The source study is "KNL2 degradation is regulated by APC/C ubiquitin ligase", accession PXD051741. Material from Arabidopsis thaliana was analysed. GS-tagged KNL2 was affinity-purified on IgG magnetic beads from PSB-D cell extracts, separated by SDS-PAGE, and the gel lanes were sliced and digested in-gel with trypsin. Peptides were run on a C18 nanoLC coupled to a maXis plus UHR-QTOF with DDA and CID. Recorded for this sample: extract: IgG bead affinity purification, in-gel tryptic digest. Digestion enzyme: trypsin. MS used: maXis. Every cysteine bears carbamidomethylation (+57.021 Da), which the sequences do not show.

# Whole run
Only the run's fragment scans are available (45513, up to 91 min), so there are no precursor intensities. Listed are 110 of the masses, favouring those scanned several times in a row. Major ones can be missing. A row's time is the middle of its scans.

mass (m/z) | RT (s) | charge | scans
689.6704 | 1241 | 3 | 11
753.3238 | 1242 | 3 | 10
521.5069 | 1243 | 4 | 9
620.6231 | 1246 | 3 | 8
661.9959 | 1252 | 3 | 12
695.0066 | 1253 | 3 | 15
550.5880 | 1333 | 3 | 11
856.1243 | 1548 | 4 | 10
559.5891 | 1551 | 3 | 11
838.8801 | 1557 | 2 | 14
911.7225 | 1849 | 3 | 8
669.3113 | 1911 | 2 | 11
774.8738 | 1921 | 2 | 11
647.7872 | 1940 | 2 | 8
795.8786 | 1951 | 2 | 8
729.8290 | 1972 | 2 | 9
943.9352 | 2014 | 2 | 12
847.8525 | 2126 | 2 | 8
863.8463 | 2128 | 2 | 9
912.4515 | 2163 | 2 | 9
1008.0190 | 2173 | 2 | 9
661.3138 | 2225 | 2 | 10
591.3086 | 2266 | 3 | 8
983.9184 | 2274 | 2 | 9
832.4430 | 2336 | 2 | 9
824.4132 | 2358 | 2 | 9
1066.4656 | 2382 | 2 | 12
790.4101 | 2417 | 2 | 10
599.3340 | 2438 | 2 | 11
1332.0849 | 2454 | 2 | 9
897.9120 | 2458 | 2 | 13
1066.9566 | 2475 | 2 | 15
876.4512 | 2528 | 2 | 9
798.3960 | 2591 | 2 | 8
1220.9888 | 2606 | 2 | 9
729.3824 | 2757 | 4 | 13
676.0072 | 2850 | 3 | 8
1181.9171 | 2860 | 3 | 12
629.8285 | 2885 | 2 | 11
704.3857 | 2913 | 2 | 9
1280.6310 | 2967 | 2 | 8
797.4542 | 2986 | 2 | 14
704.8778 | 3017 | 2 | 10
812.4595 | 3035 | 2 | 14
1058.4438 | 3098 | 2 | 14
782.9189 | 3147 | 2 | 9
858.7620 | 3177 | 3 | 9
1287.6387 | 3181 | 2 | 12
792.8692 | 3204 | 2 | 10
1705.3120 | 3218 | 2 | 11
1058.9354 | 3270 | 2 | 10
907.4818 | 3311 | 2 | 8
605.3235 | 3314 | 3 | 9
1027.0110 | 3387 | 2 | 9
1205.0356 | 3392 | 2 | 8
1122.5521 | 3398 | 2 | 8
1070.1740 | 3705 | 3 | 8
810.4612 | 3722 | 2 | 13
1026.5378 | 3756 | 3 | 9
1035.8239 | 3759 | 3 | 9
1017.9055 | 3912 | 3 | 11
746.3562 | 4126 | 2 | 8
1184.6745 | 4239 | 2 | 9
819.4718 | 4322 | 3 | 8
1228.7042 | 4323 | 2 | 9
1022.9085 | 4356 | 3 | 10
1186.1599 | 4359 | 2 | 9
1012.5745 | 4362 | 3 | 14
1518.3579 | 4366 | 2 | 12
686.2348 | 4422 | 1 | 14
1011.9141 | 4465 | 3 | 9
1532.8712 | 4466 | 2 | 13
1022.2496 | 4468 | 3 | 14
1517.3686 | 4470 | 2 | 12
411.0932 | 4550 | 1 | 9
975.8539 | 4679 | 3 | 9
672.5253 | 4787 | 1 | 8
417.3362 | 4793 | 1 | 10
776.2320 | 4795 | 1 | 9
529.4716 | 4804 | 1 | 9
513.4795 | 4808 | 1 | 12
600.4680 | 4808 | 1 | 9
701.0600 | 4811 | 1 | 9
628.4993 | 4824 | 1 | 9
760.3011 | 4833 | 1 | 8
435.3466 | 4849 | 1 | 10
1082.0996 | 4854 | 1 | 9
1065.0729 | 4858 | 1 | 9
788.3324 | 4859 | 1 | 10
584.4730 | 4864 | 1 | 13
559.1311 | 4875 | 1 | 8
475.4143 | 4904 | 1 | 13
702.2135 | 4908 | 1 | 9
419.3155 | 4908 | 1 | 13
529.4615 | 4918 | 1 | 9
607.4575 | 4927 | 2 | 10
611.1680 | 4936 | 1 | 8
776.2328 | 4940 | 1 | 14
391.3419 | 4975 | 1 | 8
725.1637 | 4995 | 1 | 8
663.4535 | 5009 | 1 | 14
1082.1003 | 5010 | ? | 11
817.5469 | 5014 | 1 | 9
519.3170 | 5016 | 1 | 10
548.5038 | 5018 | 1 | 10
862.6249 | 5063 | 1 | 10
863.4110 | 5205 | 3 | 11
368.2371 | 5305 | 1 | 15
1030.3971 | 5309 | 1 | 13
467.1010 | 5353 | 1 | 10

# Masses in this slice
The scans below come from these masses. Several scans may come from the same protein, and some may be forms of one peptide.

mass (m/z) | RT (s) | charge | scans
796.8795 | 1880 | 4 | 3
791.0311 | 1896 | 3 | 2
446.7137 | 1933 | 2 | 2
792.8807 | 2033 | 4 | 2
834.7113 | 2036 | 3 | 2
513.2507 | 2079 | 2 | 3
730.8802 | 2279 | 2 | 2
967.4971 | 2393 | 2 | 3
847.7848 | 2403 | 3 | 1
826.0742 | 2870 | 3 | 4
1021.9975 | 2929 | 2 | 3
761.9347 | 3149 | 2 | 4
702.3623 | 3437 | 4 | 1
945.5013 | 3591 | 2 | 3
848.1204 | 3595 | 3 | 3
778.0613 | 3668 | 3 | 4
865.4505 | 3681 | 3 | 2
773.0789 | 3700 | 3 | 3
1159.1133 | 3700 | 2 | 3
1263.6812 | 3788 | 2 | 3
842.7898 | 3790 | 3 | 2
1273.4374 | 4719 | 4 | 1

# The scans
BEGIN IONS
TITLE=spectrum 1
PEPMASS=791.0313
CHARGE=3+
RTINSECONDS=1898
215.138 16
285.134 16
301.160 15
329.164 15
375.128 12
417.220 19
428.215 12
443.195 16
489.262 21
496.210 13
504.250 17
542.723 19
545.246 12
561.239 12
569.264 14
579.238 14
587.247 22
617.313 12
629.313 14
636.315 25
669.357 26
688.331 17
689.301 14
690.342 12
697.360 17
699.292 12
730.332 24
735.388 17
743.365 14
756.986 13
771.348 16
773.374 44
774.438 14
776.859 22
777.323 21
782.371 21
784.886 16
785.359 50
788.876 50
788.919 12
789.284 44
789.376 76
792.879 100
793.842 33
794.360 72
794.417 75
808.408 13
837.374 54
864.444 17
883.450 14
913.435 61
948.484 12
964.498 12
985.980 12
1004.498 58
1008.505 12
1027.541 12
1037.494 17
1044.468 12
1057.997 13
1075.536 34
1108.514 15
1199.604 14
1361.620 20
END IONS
Assigned peaks: 913.44 (y8); 785.36 (precursor-17^3); 587.25 (b11^2); 542.72 (b10-18^2); 735.39 (y14^2); 697.36 (y6); 285.13 (b2); 1108.51 (b21^2); 569.26 (y5); 808.41 (y7-18); 1058.00 (b20^2); 1008.51 (y9-18)
First choice: HFDGSEDNSLAATLSEKPSQTH
Confidence: fairly confident

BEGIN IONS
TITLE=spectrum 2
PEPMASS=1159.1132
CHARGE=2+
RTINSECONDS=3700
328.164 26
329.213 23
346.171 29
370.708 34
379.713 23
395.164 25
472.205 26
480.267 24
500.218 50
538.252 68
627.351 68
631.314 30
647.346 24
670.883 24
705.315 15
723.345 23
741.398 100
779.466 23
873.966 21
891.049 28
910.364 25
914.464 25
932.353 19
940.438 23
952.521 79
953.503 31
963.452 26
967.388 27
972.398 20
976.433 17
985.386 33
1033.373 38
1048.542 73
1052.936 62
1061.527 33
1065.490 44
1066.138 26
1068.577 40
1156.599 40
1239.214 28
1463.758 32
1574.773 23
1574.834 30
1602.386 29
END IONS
Assigned peaks: 741.40 (y6); 627.35 (y5); 500.22 (b5-18); 1068.58 (y9); 1463.76 (b14); 631.31 (b6)
First choice: EMASVLLSALYADVINPNQIR
Confidence: fairly confident

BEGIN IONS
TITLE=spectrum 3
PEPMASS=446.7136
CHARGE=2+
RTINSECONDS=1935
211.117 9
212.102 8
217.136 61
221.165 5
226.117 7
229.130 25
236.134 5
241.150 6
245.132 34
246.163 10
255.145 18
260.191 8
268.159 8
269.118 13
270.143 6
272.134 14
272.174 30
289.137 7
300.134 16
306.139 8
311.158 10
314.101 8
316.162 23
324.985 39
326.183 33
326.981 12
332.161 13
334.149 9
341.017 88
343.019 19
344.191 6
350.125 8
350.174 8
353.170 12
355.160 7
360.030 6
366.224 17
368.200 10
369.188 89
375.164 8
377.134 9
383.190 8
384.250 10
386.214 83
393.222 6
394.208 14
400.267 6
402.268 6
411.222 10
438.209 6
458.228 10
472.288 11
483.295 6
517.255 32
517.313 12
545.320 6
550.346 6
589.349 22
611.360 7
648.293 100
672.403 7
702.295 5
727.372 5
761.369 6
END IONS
Assigned peaks: 648.29 (y6); 369.19 (y4-17); 386.21 (y4); 217.14 (a2); 245.13 (b2); 517.26 (y5); 272.13 (y3-17); 212.10 (int PGG)
First choice: MLMMPGGR
Confidence: confident

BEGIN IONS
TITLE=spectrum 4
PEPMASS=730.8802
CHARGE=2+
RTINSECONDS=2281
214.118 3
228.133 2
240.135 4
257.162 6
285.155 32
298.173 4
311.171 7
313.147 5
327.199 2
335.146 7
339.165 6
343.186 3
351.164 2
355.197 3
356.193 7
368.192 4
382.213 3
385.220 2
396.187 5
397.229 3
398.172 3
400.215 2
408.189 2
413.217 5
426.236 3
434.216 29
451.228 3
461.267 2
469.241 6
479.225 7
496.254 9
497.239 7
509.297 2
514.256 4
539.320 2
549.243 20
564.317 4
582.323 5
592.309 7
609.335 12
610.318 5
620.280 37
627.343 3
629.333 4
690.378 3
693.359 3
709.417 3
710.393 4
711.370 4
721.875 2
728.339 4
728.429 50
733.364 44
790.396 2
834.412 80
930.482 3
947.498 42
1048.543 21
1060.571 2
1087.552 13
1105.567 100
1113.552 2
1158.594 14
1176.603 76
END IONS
Assigned peaks: 1105.57 (y10); 834.41 (y7); 1176.60 (y11); 733.36 (y6); 947.50 (y8); 620.28 (y5); 285.16 (b3); 434.22 (y3); 1048.54 (y9); 549.24 (y4); 1158.59 (y11-18); 1087.55 (y10-18); 609.34 (b7-18); 496.25 (b6-18); 497.24 (b6-17); 356.19 (b4); 335.15 (y2); 339.17 (b4-17); 257.16 (a3); 413.22 (b5); 610.32 (b7-17); 396.19 (b5-17); 514.26 (b6); 629.33 (y12-18^2); 711.37 (b8-17); 214.12 (int NV); 627.34 (b7); 385.22 (a5); 228.13 (int VAG); 721.88 (precursor-18^2)
First choice: ANVAGTLTLADVCR
Confidence: confident

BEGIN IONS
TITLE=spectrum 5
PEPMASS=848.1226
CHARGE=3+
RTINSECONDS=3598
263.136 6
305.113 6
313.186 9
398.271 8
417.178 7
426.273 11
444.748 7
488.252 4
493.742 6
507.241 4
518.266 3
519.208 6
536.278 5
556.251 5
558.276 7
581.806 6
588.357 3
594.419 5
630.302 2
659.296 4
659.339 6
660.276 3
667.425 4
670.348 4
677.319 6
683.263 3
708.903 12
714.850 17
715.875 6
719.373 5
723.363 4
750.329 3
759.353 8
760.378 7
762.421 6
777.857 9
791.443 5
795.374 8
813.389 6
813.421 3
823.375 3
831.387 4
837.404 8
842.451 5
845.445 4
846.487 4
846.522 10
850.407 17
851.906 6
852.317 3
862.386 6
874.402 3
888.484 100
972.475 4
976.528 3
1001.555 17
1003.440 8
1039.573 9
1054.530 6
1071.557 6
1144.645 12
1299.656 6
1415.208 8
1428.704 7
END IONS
Assigned peaks: 888.48 (y8); 1001.56 (y9); 426.27 (b4); 313.19 (b3); 444.75 (y8^2); 1428.70 (b13); 1071.56 (b10); 1299.66 (b12); 1054.53 (b10-17); 791.44 (y7); 842.45 (precursor-17^3); 972.48 (b9)
First choice: VVNIPNSM(ox)TVLDELLPISIEMAK
Confidence: fairly confident

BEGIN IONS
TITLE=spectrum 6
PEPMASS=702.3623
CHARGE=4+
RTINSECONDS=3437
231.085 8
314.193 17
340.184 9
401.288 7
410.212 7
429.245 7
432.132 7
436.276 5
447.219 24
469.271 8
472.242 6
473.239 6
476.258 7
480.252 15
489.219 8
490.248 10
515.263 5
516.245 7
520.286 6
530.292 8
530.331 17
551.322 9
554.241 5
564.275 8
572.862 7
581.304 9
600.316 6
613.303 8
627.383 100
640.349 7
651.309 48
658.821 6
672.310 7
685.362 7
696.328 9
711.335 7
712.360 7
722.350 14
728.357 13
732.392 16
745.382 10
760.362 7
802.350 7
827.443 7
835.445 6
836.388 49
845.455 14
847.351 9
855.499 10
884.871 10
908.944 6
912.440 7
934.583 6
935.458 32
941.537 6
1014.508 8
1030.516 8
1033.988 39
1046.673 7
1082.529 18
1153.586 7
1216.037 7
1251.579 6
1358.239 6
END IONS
Assigned peaks: 627.38 (y5); 651.31 (b16^3); 1033.99 (b17^2); 530.33 (y4); 314.19 (y5^2); 732.39 (b6); 855.50 (y7); 340.18 (int IPE); 401.29 (y3); 1153.59 (y10-18)
First choice: FKEDIVTIIHEYFNSDDIPELIR
Confidence: fairly confident

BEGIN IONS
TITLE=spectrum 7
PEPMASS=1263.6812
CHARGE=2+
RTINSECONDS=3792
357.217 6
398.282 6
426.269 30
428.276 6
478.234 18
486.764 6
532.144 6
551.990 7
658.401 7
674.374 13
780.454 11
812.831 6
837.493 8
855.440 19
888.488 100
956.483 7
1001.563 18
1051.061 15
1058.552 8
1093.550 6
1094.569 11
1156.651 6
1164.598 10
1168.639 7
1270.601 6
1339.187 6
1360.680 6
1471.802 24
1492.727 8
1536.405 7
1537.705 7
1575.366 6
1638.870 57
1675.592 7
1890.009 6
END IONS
Relative to scan 5, this peptide measures about 16.00 Da lighter. The peaks in common include scan 5's b4, y8 and y9. Shifted by that mass: that scan's b9 to 956.48.
Assigned peaks: 888.49 (y8); 1638.87 (b15); 426.27 (b4); 1471.80 (y13); 855.44 (b8); 478.23 (y4); 1001.56 (y9); 1051.06 (y19^2); 1164.60 (y21^2); 1168.64 (b11); 956.48 (b9); 1890.01 (y17)
First choice: VVNIPNSMTVLDELLPISIEMAK
Confidence: fairly confident

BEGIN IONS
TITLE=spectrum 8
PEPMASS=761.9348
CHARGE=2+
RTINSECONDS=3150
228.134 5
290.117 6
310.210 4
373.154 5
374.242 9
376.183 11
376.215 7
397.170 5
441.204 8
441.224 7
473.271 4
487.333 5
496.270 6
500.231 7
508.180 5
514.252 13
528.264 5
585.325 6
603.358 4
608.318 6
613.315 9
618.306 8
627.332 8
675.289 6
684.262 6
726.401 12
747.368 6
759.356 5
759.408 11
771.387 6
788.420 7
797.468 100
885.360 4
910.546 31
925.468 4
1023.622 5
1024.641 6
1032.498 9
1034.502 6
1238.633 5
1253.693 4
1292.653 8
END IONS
Assigned peaks: 797.47 (y7); 910.55 (y8); 726.40 (b7); 613.32 (b6); 500.23 (b5); 585.33 (a6); 1023.62 (y9); 1253.69 (y11); 603.36 (y5)
First choice: AVVDDILPPAFLPR
Confidence: fairly confident

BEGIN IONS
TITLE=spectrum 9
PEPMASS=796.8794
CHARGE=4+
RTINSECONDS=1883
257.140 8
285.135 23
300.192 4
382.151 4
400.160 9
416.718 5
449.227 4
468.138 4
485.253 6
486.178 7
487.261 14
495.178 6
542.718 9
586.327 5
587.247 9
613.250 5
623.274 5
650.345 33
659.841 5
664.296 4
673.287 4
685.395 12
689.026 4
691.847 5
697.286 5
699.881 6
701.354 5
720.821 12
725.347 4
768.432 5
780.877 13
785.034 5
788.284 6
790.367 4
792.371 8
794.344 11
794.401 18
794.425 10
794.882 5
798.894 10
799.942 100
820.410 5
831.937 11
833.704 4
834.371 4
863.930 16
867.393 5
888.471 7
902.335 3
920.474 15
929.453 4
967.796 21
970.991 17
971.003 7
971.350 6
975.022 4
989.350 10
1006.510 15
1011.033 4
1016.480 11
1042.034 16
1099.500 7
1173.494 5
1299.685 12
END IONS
Assigned peaks: 285.14 (b2); 970.99 (y17^2); 1042.03 (y19^2); 863.93 (y15^2); 920.47 (y16^2); 1006.51 (y18^2); 487.26 (y4); 780.88 (precursor-64^4); 720.82 (b14-18^2); 685.40 (y6); 1016.48 (y28^3); 989.35 (b9); 587.25 (b11^2); 542.72 (b10-18^2); 400.16 (b3); 257.14 (a2); 792.37 (precursor-18^4); 1099.50 (b21-18^2); 888.47 (y16-64^2); 486.18 (b9-18^2); 788.28 (b7); 485.25 (y8^2); 495.18 (b9^2); 971.35 (b9-18); 586.33 (y5); 768.43 (y7-64); 691.85 (y12^2); 416.72 (y7^2); 1173.49 (b11); 785.03 (b22^3); 820.41 (y14^2); 382.15 (b3-18); 673.29 (b13^2); 902.34 (b8)
First choice: HFDGSEDNSLAATLSEKPSQTHM(ox)VVPSQR
Confidence: confident

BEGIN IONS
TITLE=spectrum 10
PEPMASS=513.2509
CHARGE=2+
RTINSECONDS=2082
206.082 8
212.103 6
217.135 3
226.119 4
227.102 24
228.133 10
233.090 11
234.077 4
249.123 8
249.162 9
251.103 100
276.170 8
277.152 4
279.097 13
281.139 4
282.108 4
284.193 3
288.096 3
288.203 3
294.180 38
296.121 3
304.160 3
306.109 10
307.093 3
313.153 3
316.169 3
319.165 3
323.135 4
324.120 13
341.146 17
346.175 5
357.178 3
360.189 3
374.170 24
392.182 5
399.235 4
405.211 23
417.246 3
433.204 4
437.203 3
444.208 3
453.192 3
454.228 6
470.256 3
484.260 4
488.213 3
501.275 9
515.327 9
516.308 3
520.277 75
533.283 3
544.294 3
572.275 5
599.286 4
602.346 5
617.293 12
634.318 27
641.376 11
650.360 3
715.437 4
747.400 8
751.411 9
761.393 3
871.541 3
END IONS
Assigned peaks: 251.10 (a2); 520.28 (y4); 294.18 (y2); 634.32 (y5); 374.17 (b3-18); 227.10 (int PE); 405.21 (y3-18); 341.15 (int NPE); 279.10 (b2); 617.29 (y5-17); 228.13 (int IN); 747.40 (y6); 276.17 (y2-18); 212.10 (int NP); 454.23 (int INPE); 392.18 (b3); 323.14 (int NPE-18); 277.15 (y2-17); 488.21 (b4-18)
First choice: DYINPEFK
Confidence: confident

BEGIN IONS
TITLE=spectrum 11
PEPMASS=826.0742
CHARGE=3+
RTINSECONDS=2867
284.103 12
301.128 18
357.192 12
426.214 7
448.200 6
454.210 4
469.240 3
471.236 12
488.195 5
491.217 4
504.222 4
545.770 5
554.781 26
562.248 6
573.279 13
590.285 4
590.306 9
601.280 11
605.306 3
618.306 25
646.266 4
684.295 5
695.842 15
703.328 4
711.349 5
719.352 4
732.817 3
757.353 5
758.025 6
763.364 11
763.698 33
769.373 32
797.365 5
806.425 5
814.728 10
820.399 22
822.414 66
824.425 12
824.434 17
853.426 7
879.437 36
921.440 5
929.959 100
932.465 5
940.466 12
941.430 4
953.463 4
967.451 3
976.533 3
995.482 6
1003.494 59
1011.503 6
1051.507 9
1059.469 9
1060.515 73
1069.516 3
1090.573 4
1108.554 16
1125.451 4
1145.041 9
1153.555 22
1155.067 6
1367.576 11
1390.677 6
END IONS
Assigned peaks: 929.96 (y16^2); 1060.52 (y18^2); 822.41 (y14^2); 1003.49 (y17^2); 879.44 (y15^2); 769.37 (y19^3); 618.31 (b5); 820.40 (precursor-17^3); 1153.56 (y19^2); 301.13 (int WN); 824.43 (y6); 695.84 (y11^2); 357.19 (b3); 471.24 (b4); 601.28 (b5-17); 590.31 (a5); 1051.51 (y18-18^2); 1145.04 (y19-17^2); 448.20 (int WNF); 1390.68 (y11); 711.35 (y5); 806.43 (y6-18); 921.44 (y16-17^2); 719.35 (b6); 454.21 (b4-17); 1069.52 (b10-17)
First choice: GIWNFTNPGVVSHNEILEMYR
Confidence: confident
Probable co-eluting peptide: EIAEEHELDWDPASTETDLFK/3 at m/z 825.71, with 853.43 (y7); 940.47 (y8); 1011.50 (y9); 1108.55 (y10); 1367.58 (b11)

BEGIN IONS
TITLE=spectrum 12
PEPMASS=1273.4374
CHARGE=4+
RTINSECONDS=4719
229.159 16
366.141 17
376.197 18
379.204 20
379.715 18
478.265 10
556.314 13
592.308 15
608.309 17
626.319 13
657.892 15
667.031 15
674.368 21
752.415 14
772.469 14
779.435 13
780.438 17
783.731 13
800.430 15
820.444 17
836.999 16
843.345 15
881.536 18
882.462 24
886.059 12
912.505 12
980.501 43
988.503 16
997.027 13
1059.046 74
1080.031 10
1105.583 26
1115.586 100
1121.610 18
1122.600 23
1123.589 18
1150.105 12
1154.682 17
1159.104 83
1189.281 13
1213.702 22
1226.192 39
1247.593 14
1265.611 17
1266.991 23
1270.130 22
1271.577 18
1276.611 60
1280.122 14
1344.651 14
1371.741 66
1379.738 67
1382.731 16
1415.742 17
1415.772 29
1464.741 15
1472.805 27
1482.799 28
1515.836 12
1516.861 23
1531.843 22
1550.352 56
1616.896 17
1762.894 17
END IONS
Assigned peaks: none
First choice: no confident match

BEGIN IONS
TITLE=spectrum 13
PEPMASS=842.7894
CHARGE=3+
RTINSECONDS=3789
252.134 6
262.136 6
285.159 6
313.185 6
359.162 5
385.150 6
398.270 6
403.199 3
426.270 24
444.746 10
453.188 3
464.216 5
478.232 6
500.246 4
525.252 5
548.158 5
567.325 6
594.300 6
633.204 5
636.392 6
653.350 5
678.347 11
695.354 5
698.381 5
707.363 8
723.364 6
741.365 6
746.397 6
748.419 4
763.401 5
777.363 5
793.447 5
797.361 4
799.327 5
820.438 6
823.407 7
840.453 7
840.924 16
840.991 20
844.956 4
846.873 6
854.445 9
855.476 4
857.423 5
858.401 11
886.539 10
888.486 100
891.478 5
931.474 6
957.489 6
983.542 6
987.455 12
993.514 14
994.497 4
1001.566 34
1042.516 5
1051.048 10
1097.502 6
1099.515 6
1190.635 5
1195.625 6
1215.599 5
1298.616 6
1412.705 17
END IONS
The same neutral mass as scan 7, at another charge and at about the same time. Shared peaks include scan 7's b4, y4, y8, y9 and y19^2.
Assigned peaks: 888.49 (y8); 1001.57 (y9); 426.27 (b4); 1412.71 (b13); 993.51 (y18-18^2); 678.35 (y6); 1051.05 (y19^2); 444.75 (y8^2); 707.36 (b7-17); 313.19 (b3); 478.23 (y4)
First choice: VVNIPNSMTVLDELLPISIEMAK
Confidence: fairly confident

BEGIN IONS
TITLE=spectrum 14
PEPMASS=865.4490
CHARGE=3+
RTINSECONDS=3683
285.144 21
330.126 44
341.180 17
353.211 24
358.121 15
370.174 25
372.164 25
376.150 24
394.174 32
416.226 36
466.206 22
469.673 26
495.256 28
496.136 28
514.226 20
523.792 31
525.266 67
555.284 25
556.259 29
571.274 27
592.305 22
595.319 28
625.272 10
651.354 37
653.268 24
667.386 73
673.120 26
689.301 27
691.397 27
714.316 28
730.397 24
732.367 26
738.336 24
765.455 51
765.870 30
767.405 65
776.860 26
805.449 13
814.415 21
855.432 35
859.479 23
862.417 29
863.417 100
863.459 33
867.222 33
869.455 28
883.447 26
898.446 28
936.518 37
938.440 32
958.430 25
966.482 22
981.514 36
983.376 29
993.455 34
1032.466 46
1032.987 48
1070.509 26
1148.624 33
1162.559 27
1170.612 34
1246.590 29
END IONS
Assigned peaks: 525.27 (b9^2); 767.41 (b14^2); 330.13 (b3); 1148.62 (b10); 595.32 (y5); 732.37 (y6); 653.27 (b5); 814.42 (y15-17^2); 625.27 (a5)
First choice: DDVWHALIVVISNASELHGYTVR
Confidence: fairly confident

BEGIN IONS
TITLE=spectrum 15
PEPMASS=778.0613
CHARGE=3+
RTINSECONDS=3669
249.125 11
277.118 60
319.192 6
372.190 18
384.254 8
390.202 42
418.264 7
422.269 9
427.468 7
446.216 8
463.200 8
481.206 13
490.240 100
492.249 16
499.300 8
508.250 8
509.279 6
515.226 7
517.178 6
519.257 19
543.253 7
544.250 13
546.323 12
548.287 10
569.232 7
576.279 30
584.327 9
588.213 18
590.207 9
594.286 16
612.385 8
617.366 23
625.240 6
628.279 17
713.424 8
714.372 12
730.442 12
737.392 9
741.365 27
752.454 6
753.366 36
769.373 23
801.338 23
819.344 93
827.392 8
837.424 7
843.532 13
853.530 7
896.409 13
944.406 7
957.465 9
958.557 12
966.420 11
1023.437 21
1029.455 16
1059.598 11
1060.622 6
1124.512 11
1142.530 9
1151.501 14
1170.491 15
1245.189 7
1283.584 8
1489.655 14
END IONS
Assigned peaks: 617.37 (y6); 1029.46 (b11); 1489.66 (b15); 896.41 (b10-18); 843.53 (y8); 730.44 (y7); 958.56 (y9); 546.32 (y5); 1124.51 (b12-18); 1059.60 (y10); 1142.53 (b12); 422.27 (y8^2); 827.39 (b9); 713.42 (y7-17); 837.42 (y16-18^2); 418.26 (y4); 319.19 (y3)
First choice: VLGQGDADASDLMTDILAQVATK
Confidence: confident

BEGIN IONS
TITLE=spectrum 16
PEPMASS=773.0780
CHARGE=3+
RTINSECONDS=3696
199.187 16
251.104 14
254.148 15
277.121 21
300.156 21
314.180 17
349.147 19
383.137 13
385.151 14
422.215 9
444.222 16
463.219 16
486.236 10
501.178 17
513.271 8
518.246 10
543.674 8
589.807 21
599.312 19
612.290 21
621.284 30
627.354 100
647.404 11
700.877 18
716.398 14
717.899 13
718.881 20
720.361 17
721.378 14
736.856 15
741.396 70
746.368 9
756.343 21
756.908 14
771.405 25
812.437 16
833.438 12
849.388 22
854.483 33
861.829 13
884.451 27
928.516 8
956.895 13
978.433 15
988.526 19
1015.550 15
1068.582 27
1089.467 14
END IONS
The same neutral mass as scan 2, at another charge and at about the same time. Recurring here: that scan's y5, y6 and y9.
Assigned peaks: 627.35 (y5); 741.40 (y6); 854.48 (y7); 1068.58 (y9); 884.45 (b9-18); 314.18 (y5^2); 463.22 (int LYAD); 1015.55 (b10); 513.27 (y4-17)
First choice: EMASVLLSALYADVINPNQIR
Confidence: fairly confident

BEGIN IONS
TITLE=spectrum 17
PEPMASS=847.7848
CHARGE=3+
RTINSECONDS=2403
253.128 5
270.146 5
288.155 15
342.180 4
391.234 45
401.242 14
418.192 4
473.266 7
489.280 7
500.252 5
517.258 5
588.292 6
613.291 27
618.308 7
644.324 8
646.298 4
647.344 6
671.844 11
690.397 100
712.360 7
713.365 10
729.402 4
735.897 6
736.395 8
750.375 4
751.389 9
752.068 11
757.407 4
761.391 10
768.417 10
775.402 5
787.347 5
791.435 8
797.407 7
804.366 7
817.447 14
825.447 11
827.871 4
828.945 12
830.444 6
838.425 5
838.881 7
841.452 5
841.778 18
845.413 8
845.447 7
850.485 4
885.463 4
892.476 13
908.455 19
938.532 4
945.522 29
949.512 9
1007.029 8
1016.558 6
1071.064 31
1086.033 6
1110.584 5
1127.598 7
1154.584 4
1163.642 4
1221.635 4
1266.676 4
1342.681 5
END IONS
Assigned peaks: 1071.06 (y20^2); 908.46 (y9); 841.78 (precursor-18^3); 288.16 (b3); 817.45 (b15^2); 401.24 (b4); 828.95 (y16^2); 671.84 (y13^2); 752.07 (y21^3); 761.39 (y8); 949.51 (y18^2); 736.40 (y14^2 iso1); 1007.03 (y19^2); 644.32 (b6); 1127.60 (y21^2); 489.28 (y5); 647.34 (y7); 735.90 (y14^2); 270.15 (b3-18); 1342.68 (y13); 757.41 (b7); 885.46 (b8)
First choice: SSLLQDIQSVKPTHVFNSAGVTGR
Confidence: confident

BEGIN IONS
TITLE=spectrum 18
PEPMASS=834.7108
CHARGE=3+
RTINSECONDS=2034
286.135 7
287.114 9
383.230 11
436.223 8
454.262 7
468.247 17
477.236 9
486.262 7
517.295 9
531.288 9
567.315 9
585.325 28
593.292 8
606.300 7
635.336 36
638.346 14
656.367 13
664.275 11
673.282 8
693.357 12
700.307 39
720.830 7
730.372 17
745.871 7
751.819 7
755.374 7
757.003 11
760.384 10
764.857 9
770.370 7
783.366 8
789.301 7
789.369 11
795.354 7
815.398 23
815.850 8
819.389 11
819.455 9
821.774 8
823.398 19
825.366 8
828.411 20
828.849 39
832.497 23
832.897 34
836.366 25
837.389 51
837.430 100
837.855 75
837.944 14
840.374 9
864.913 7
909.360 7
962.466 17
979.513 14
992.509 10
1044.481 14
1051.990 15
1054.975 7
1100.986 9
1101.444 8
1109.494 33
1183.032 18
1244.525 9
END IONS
Relative to scan 1, this peptide measures about 131.04 Da heavier. Moved by the same mass: that scan's y5 to 700.31 (y6 here), y6 to 828.41 (y7 here), y8 to 1044.48 (y9 here).
Assigned peaks: 837.86 (b16^2); 700.31 (y6); 828.85 (b16-18^2); 1109.49 (y21^2); 828.41 (y7); 1183.03 (y22^2); 1051.99 (y20^2); 1044.48 (y9); 664.28 (b13-18^2); 287.11 (y2); 1100.99 (y21-17^2); 1244.53 (b12); 673.28 (b13^2); 720.83 (b14-18^2)
First choice: HFDGSEDNSLAATLSEKPSQTHM
Confidence: leaning

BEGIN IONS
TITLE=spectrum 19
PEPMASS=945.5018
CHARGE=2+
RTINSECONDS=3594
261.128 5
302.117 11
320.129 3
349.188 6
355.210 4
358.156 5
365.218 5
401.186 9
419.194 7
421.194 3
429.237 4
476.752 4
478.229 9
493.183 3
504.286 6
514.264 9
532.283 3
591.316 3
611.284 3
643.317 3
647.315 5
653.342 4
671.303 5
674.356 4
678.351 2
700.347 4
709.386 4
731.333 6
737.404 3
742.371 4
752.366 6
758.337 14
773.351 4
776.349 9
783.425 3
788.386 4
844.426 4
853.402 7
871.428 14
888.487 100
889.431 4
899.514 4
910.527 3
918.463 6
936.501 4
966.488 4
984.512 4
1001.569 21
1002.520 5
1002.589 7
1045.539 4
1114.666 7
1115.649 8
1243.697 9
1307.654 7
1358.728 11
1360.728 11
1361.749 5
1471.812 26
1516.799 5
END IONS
Against scan 13, the neutral mass is about 636.36 Da lighter. The peaks in common include that scan's y4, y6, y8 and y9. Shifted by that mass: that scan's b13 to 776.35 (b7 here).
Assigned peaks: 888.49 (y8); 1471.81 (y13); 1001.57 (y9); 871.43 (b8-18); 758.34 (b7-18); 302.12 (b3-18); 1358.73 (y12); 478.23 (y4); 776.35 (b7); 1243.70 (y11); 401.19 (b4-18); 514.26 (b5-18); 1114.67 (y10); 419.19 (b4); 349.19 (y3); 504.29 (a5); 1002.52 (b9); 647.32 (b6); 936.50 (precursor-18^2); 984.51 (b9-18); 889.43 (b8); 429.24 (int TVLD); 320.13 (b3); 591.32 (y5); 532.28 (b5); 678.35 (y6)
First choice: SMTVLDELLPISIEMAK
Confidence: confident

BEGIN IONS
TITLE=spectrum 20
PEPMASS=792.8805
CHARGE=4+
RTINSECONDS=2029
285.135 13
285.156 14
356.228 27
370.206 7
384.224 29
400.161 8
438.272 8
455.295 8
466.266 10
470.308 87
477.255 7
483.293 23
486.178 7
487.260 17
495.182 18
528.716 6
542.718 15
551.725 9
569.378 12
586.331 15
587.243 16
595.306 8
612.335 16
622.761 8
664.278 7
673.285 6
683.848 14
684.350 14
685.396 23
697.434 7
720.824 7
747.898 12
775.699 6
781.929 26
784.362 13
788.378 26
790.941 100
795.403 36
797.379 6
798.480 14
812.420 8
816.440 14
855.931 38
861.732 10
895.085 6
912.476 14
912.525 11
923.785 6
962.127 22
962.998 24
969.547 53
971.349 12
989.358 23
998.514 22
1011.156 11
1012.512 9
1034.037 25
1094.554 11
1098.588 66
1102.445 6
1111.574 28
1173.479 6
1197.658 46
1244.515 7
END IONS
Relative to scan 9, the neutral mass is about 16.00 Da lighter. Recurring here: that scan's b9, b9^2, b11, b11^2, b13^2, y4, y5 and y6. Shifted by that mass, divided by the ion's charge: scan 9's y8^2 to 477.26, y12^2 to 683.85, y14^2 to 812.42, y15^2 to 855.93, y16^2 to 912.48.
Assigned peaks: 855.93 (y15^2); 788.38 (precursor-18^4); 1034.04 (y19^2); 963.00 (y17^2); 685.40 (y6); 989.36 (b9); 998.51 (y18^2); 962.13 (y27^3); 495.18 (b9^2); 487.26 (y4); 587.24 (b11^2); 586.33 (y5); 542.72 (b10-18^2); 684.35 (y12^2 iso1); 816.44 (y7); 683.85 (y12^2); 912.48 (y16^2); 285.16 (y5-17^2); 285.14 (b2); 971.35 (b9-18); 747.90 (y13^2); 1011.16 (y28^3); 861.73 (b24^3); 551.73 (b10^2); 622.76 (b12^2); 812.42 (y14^2); 400.16 (b3); 720.82 (b14-18^2); 486.18 (b9-18^2); 1244.52 (b12); 664.28 (b13-18^2); 477.26 (y8^2); 923.79 (y26^3); 673.29 (b13^2); 1173.48 (b11); 1102.45 (b10)
First choice: HFDGSEDNSLAATLSEKPSQTHMVVPSQR
Confidence: confident

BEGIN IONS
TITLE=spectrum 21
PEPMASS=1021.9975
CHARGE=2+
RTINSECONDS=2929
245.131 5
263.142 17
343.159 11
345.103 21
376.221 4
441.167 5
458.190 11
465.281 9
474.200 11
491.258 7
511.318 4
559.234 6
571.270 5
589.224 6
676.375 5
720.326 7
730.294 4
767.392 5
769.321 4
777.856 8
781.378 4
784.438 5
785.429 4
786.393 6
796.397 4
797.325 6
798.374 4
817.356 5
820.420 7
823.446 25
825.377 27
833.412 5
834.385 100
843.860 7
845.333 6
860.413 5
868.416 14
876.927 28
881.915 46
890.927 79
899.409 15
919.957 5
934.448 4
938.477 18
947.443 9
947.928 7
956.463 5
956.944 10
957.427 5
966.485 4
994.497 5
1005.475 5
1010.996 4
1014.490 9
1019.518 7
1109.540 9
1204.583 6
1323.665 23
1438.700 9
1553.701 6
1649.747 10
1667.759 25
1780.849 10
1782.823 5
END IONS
Assigned peaks: none
First choice: unknown

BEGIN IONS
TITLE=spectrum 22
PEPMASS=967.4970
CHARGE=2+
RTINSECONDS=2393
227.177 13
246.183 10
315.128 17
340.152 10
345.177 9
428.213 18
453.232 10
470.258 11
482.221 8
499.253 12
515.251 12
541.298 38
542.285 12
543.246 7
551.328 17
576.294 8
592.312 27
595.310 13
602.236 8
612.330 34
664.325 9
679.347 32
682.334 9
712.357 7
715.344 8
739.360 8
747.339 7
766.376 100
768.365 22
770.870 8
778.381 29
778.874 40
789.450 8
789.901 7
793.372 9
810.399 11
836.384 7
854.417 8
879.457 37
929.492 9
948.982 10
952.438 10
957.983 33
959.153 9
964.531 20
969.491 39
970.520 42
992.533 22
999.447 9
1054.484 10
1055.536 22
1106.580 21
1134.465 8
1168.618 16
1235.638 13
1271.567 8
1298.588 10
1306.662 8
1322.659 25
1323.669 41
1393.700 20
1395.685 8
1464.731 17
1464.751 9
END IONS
Assigned peaks: 766.38 (y7); 541.30 (b5); 879.46 (y8); 612.33 (b6); 679.35 (y6); 592.31 (y5); 1322.66 (y12); 992.53 (y9); 1055.54 (b10); 1106.58 (y10); 1393.70 (y13); 428.21 (int LNEA); 1464.73 (y14); 315.13 (int NEA); 1168.62 (b11); 1235.64 (y11); 227.18 (b2); 595.31 (b6-17); 810.40 (b8-18); 470.26 (b4); 246.18 (y2); 453.23 (b4-17); 682.33 (b7-17); 854.42 (y16^2)
First choice: LLNEAASENLISSSQMVK
Confidence: confident

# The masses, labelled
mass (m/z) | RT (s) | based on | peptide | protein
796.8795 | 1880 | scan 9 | HFDGSEDNSLAATLSEKPSQTHM(ox)VVPSQR | RHM1
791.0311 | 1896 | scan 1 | HFDGSEDNSLAATLSEKPSQTH | RHM1
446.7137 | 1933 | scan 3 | MLMMPGGR | RHM1 (or a close relative)
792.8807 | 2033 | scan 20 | HFDGSEDNSLAATLSEKPSQTHMVVPSQR | RHM1
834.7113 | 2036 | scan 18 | HFDGSEDNSLAATLSEKPSQTHM (uncertain) | RHM1, if the peptide is right
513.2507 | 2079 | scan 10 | DYINPEFK | RHM1
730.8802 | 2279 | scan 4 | ANVAGTLTLADVCR | RHM1
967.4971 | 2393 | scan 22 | LLNEAASENLISSSQMVK | MRF3
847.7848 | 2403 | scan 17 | SSLLQDIQSVKPTHVFNSAGVTGR | RHM1
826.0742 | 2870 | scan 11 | GIWNFTNPGVVSHNEILEMYR | RHM1
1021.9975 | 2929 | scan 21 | no label | -
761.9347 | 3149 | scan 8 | AVVDDILPPAFLPR | MRF3
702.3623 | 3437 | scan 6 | FKEDIVTIIHEYFNSDDIPELIR | MRF3
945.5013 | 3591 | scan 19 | SMTVLDELLPISIEMAK | RHM1 (or a close relative)
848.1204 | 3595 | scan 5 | VVNIPNSM(ox)TVLDELLPISIEMAK | RHM1
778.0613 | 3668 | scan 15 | VLGQGDADASDLMTDILAQVATK | GAMMA-ADR
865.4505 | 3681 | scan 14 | DDVWHALIVVISNASELHGYTVR | GAMMA-ADR
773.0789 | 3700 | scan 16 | EMASVLLSALYADVINPNQIR | MRF3
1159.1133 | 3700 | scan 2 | EMASVLLSALYADVINPNQIR | MRF3
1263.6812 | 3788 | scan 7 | VVNIPNSMTVLDELLPISIEMAK | RHM1
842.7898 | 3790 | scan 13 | VVNIPNSMTVLDELLPISIEMAK | RHM1
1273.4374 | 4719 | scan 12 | no label | -

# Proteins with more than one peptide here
- Scans 1, 3, 4, 5, 7, 9, 10, 11, 13, 17, 19 and 20: 9 peptides of Trifunctional UDP-glucose 4,6-dehydratase/UDP-4-keto-6-deoxy-D-glucose 3,5-epimerase/UDP-4-keto-L-rhamnose-reductase RHM1 (RHM1, Q9SYM5). These scans cover residues 339-375, 422-445, 461-474, 562-584 and 589-617 of its 669 residues. 2 of the peptides could also come from a close relative. Scan 18 may belong here too.
- Scans 2, 6, 8, 16 and 22: 4 peptides of MA3 DOMAIN-CONTAINING TRANSLATION REGULATORY FACTOR 3 (MRF3, Q8W4Q4). These scans cover residues 170-190, 221-234, 338-355 and 415-437 of its 702 residues.
- Scans 14 and 15: 2 peptides of AP-1 complex subunit gamma-1 (GAMMA-ADR, Q84K16). These scans cover residues 259-281 and 439-461 of its 876 residues.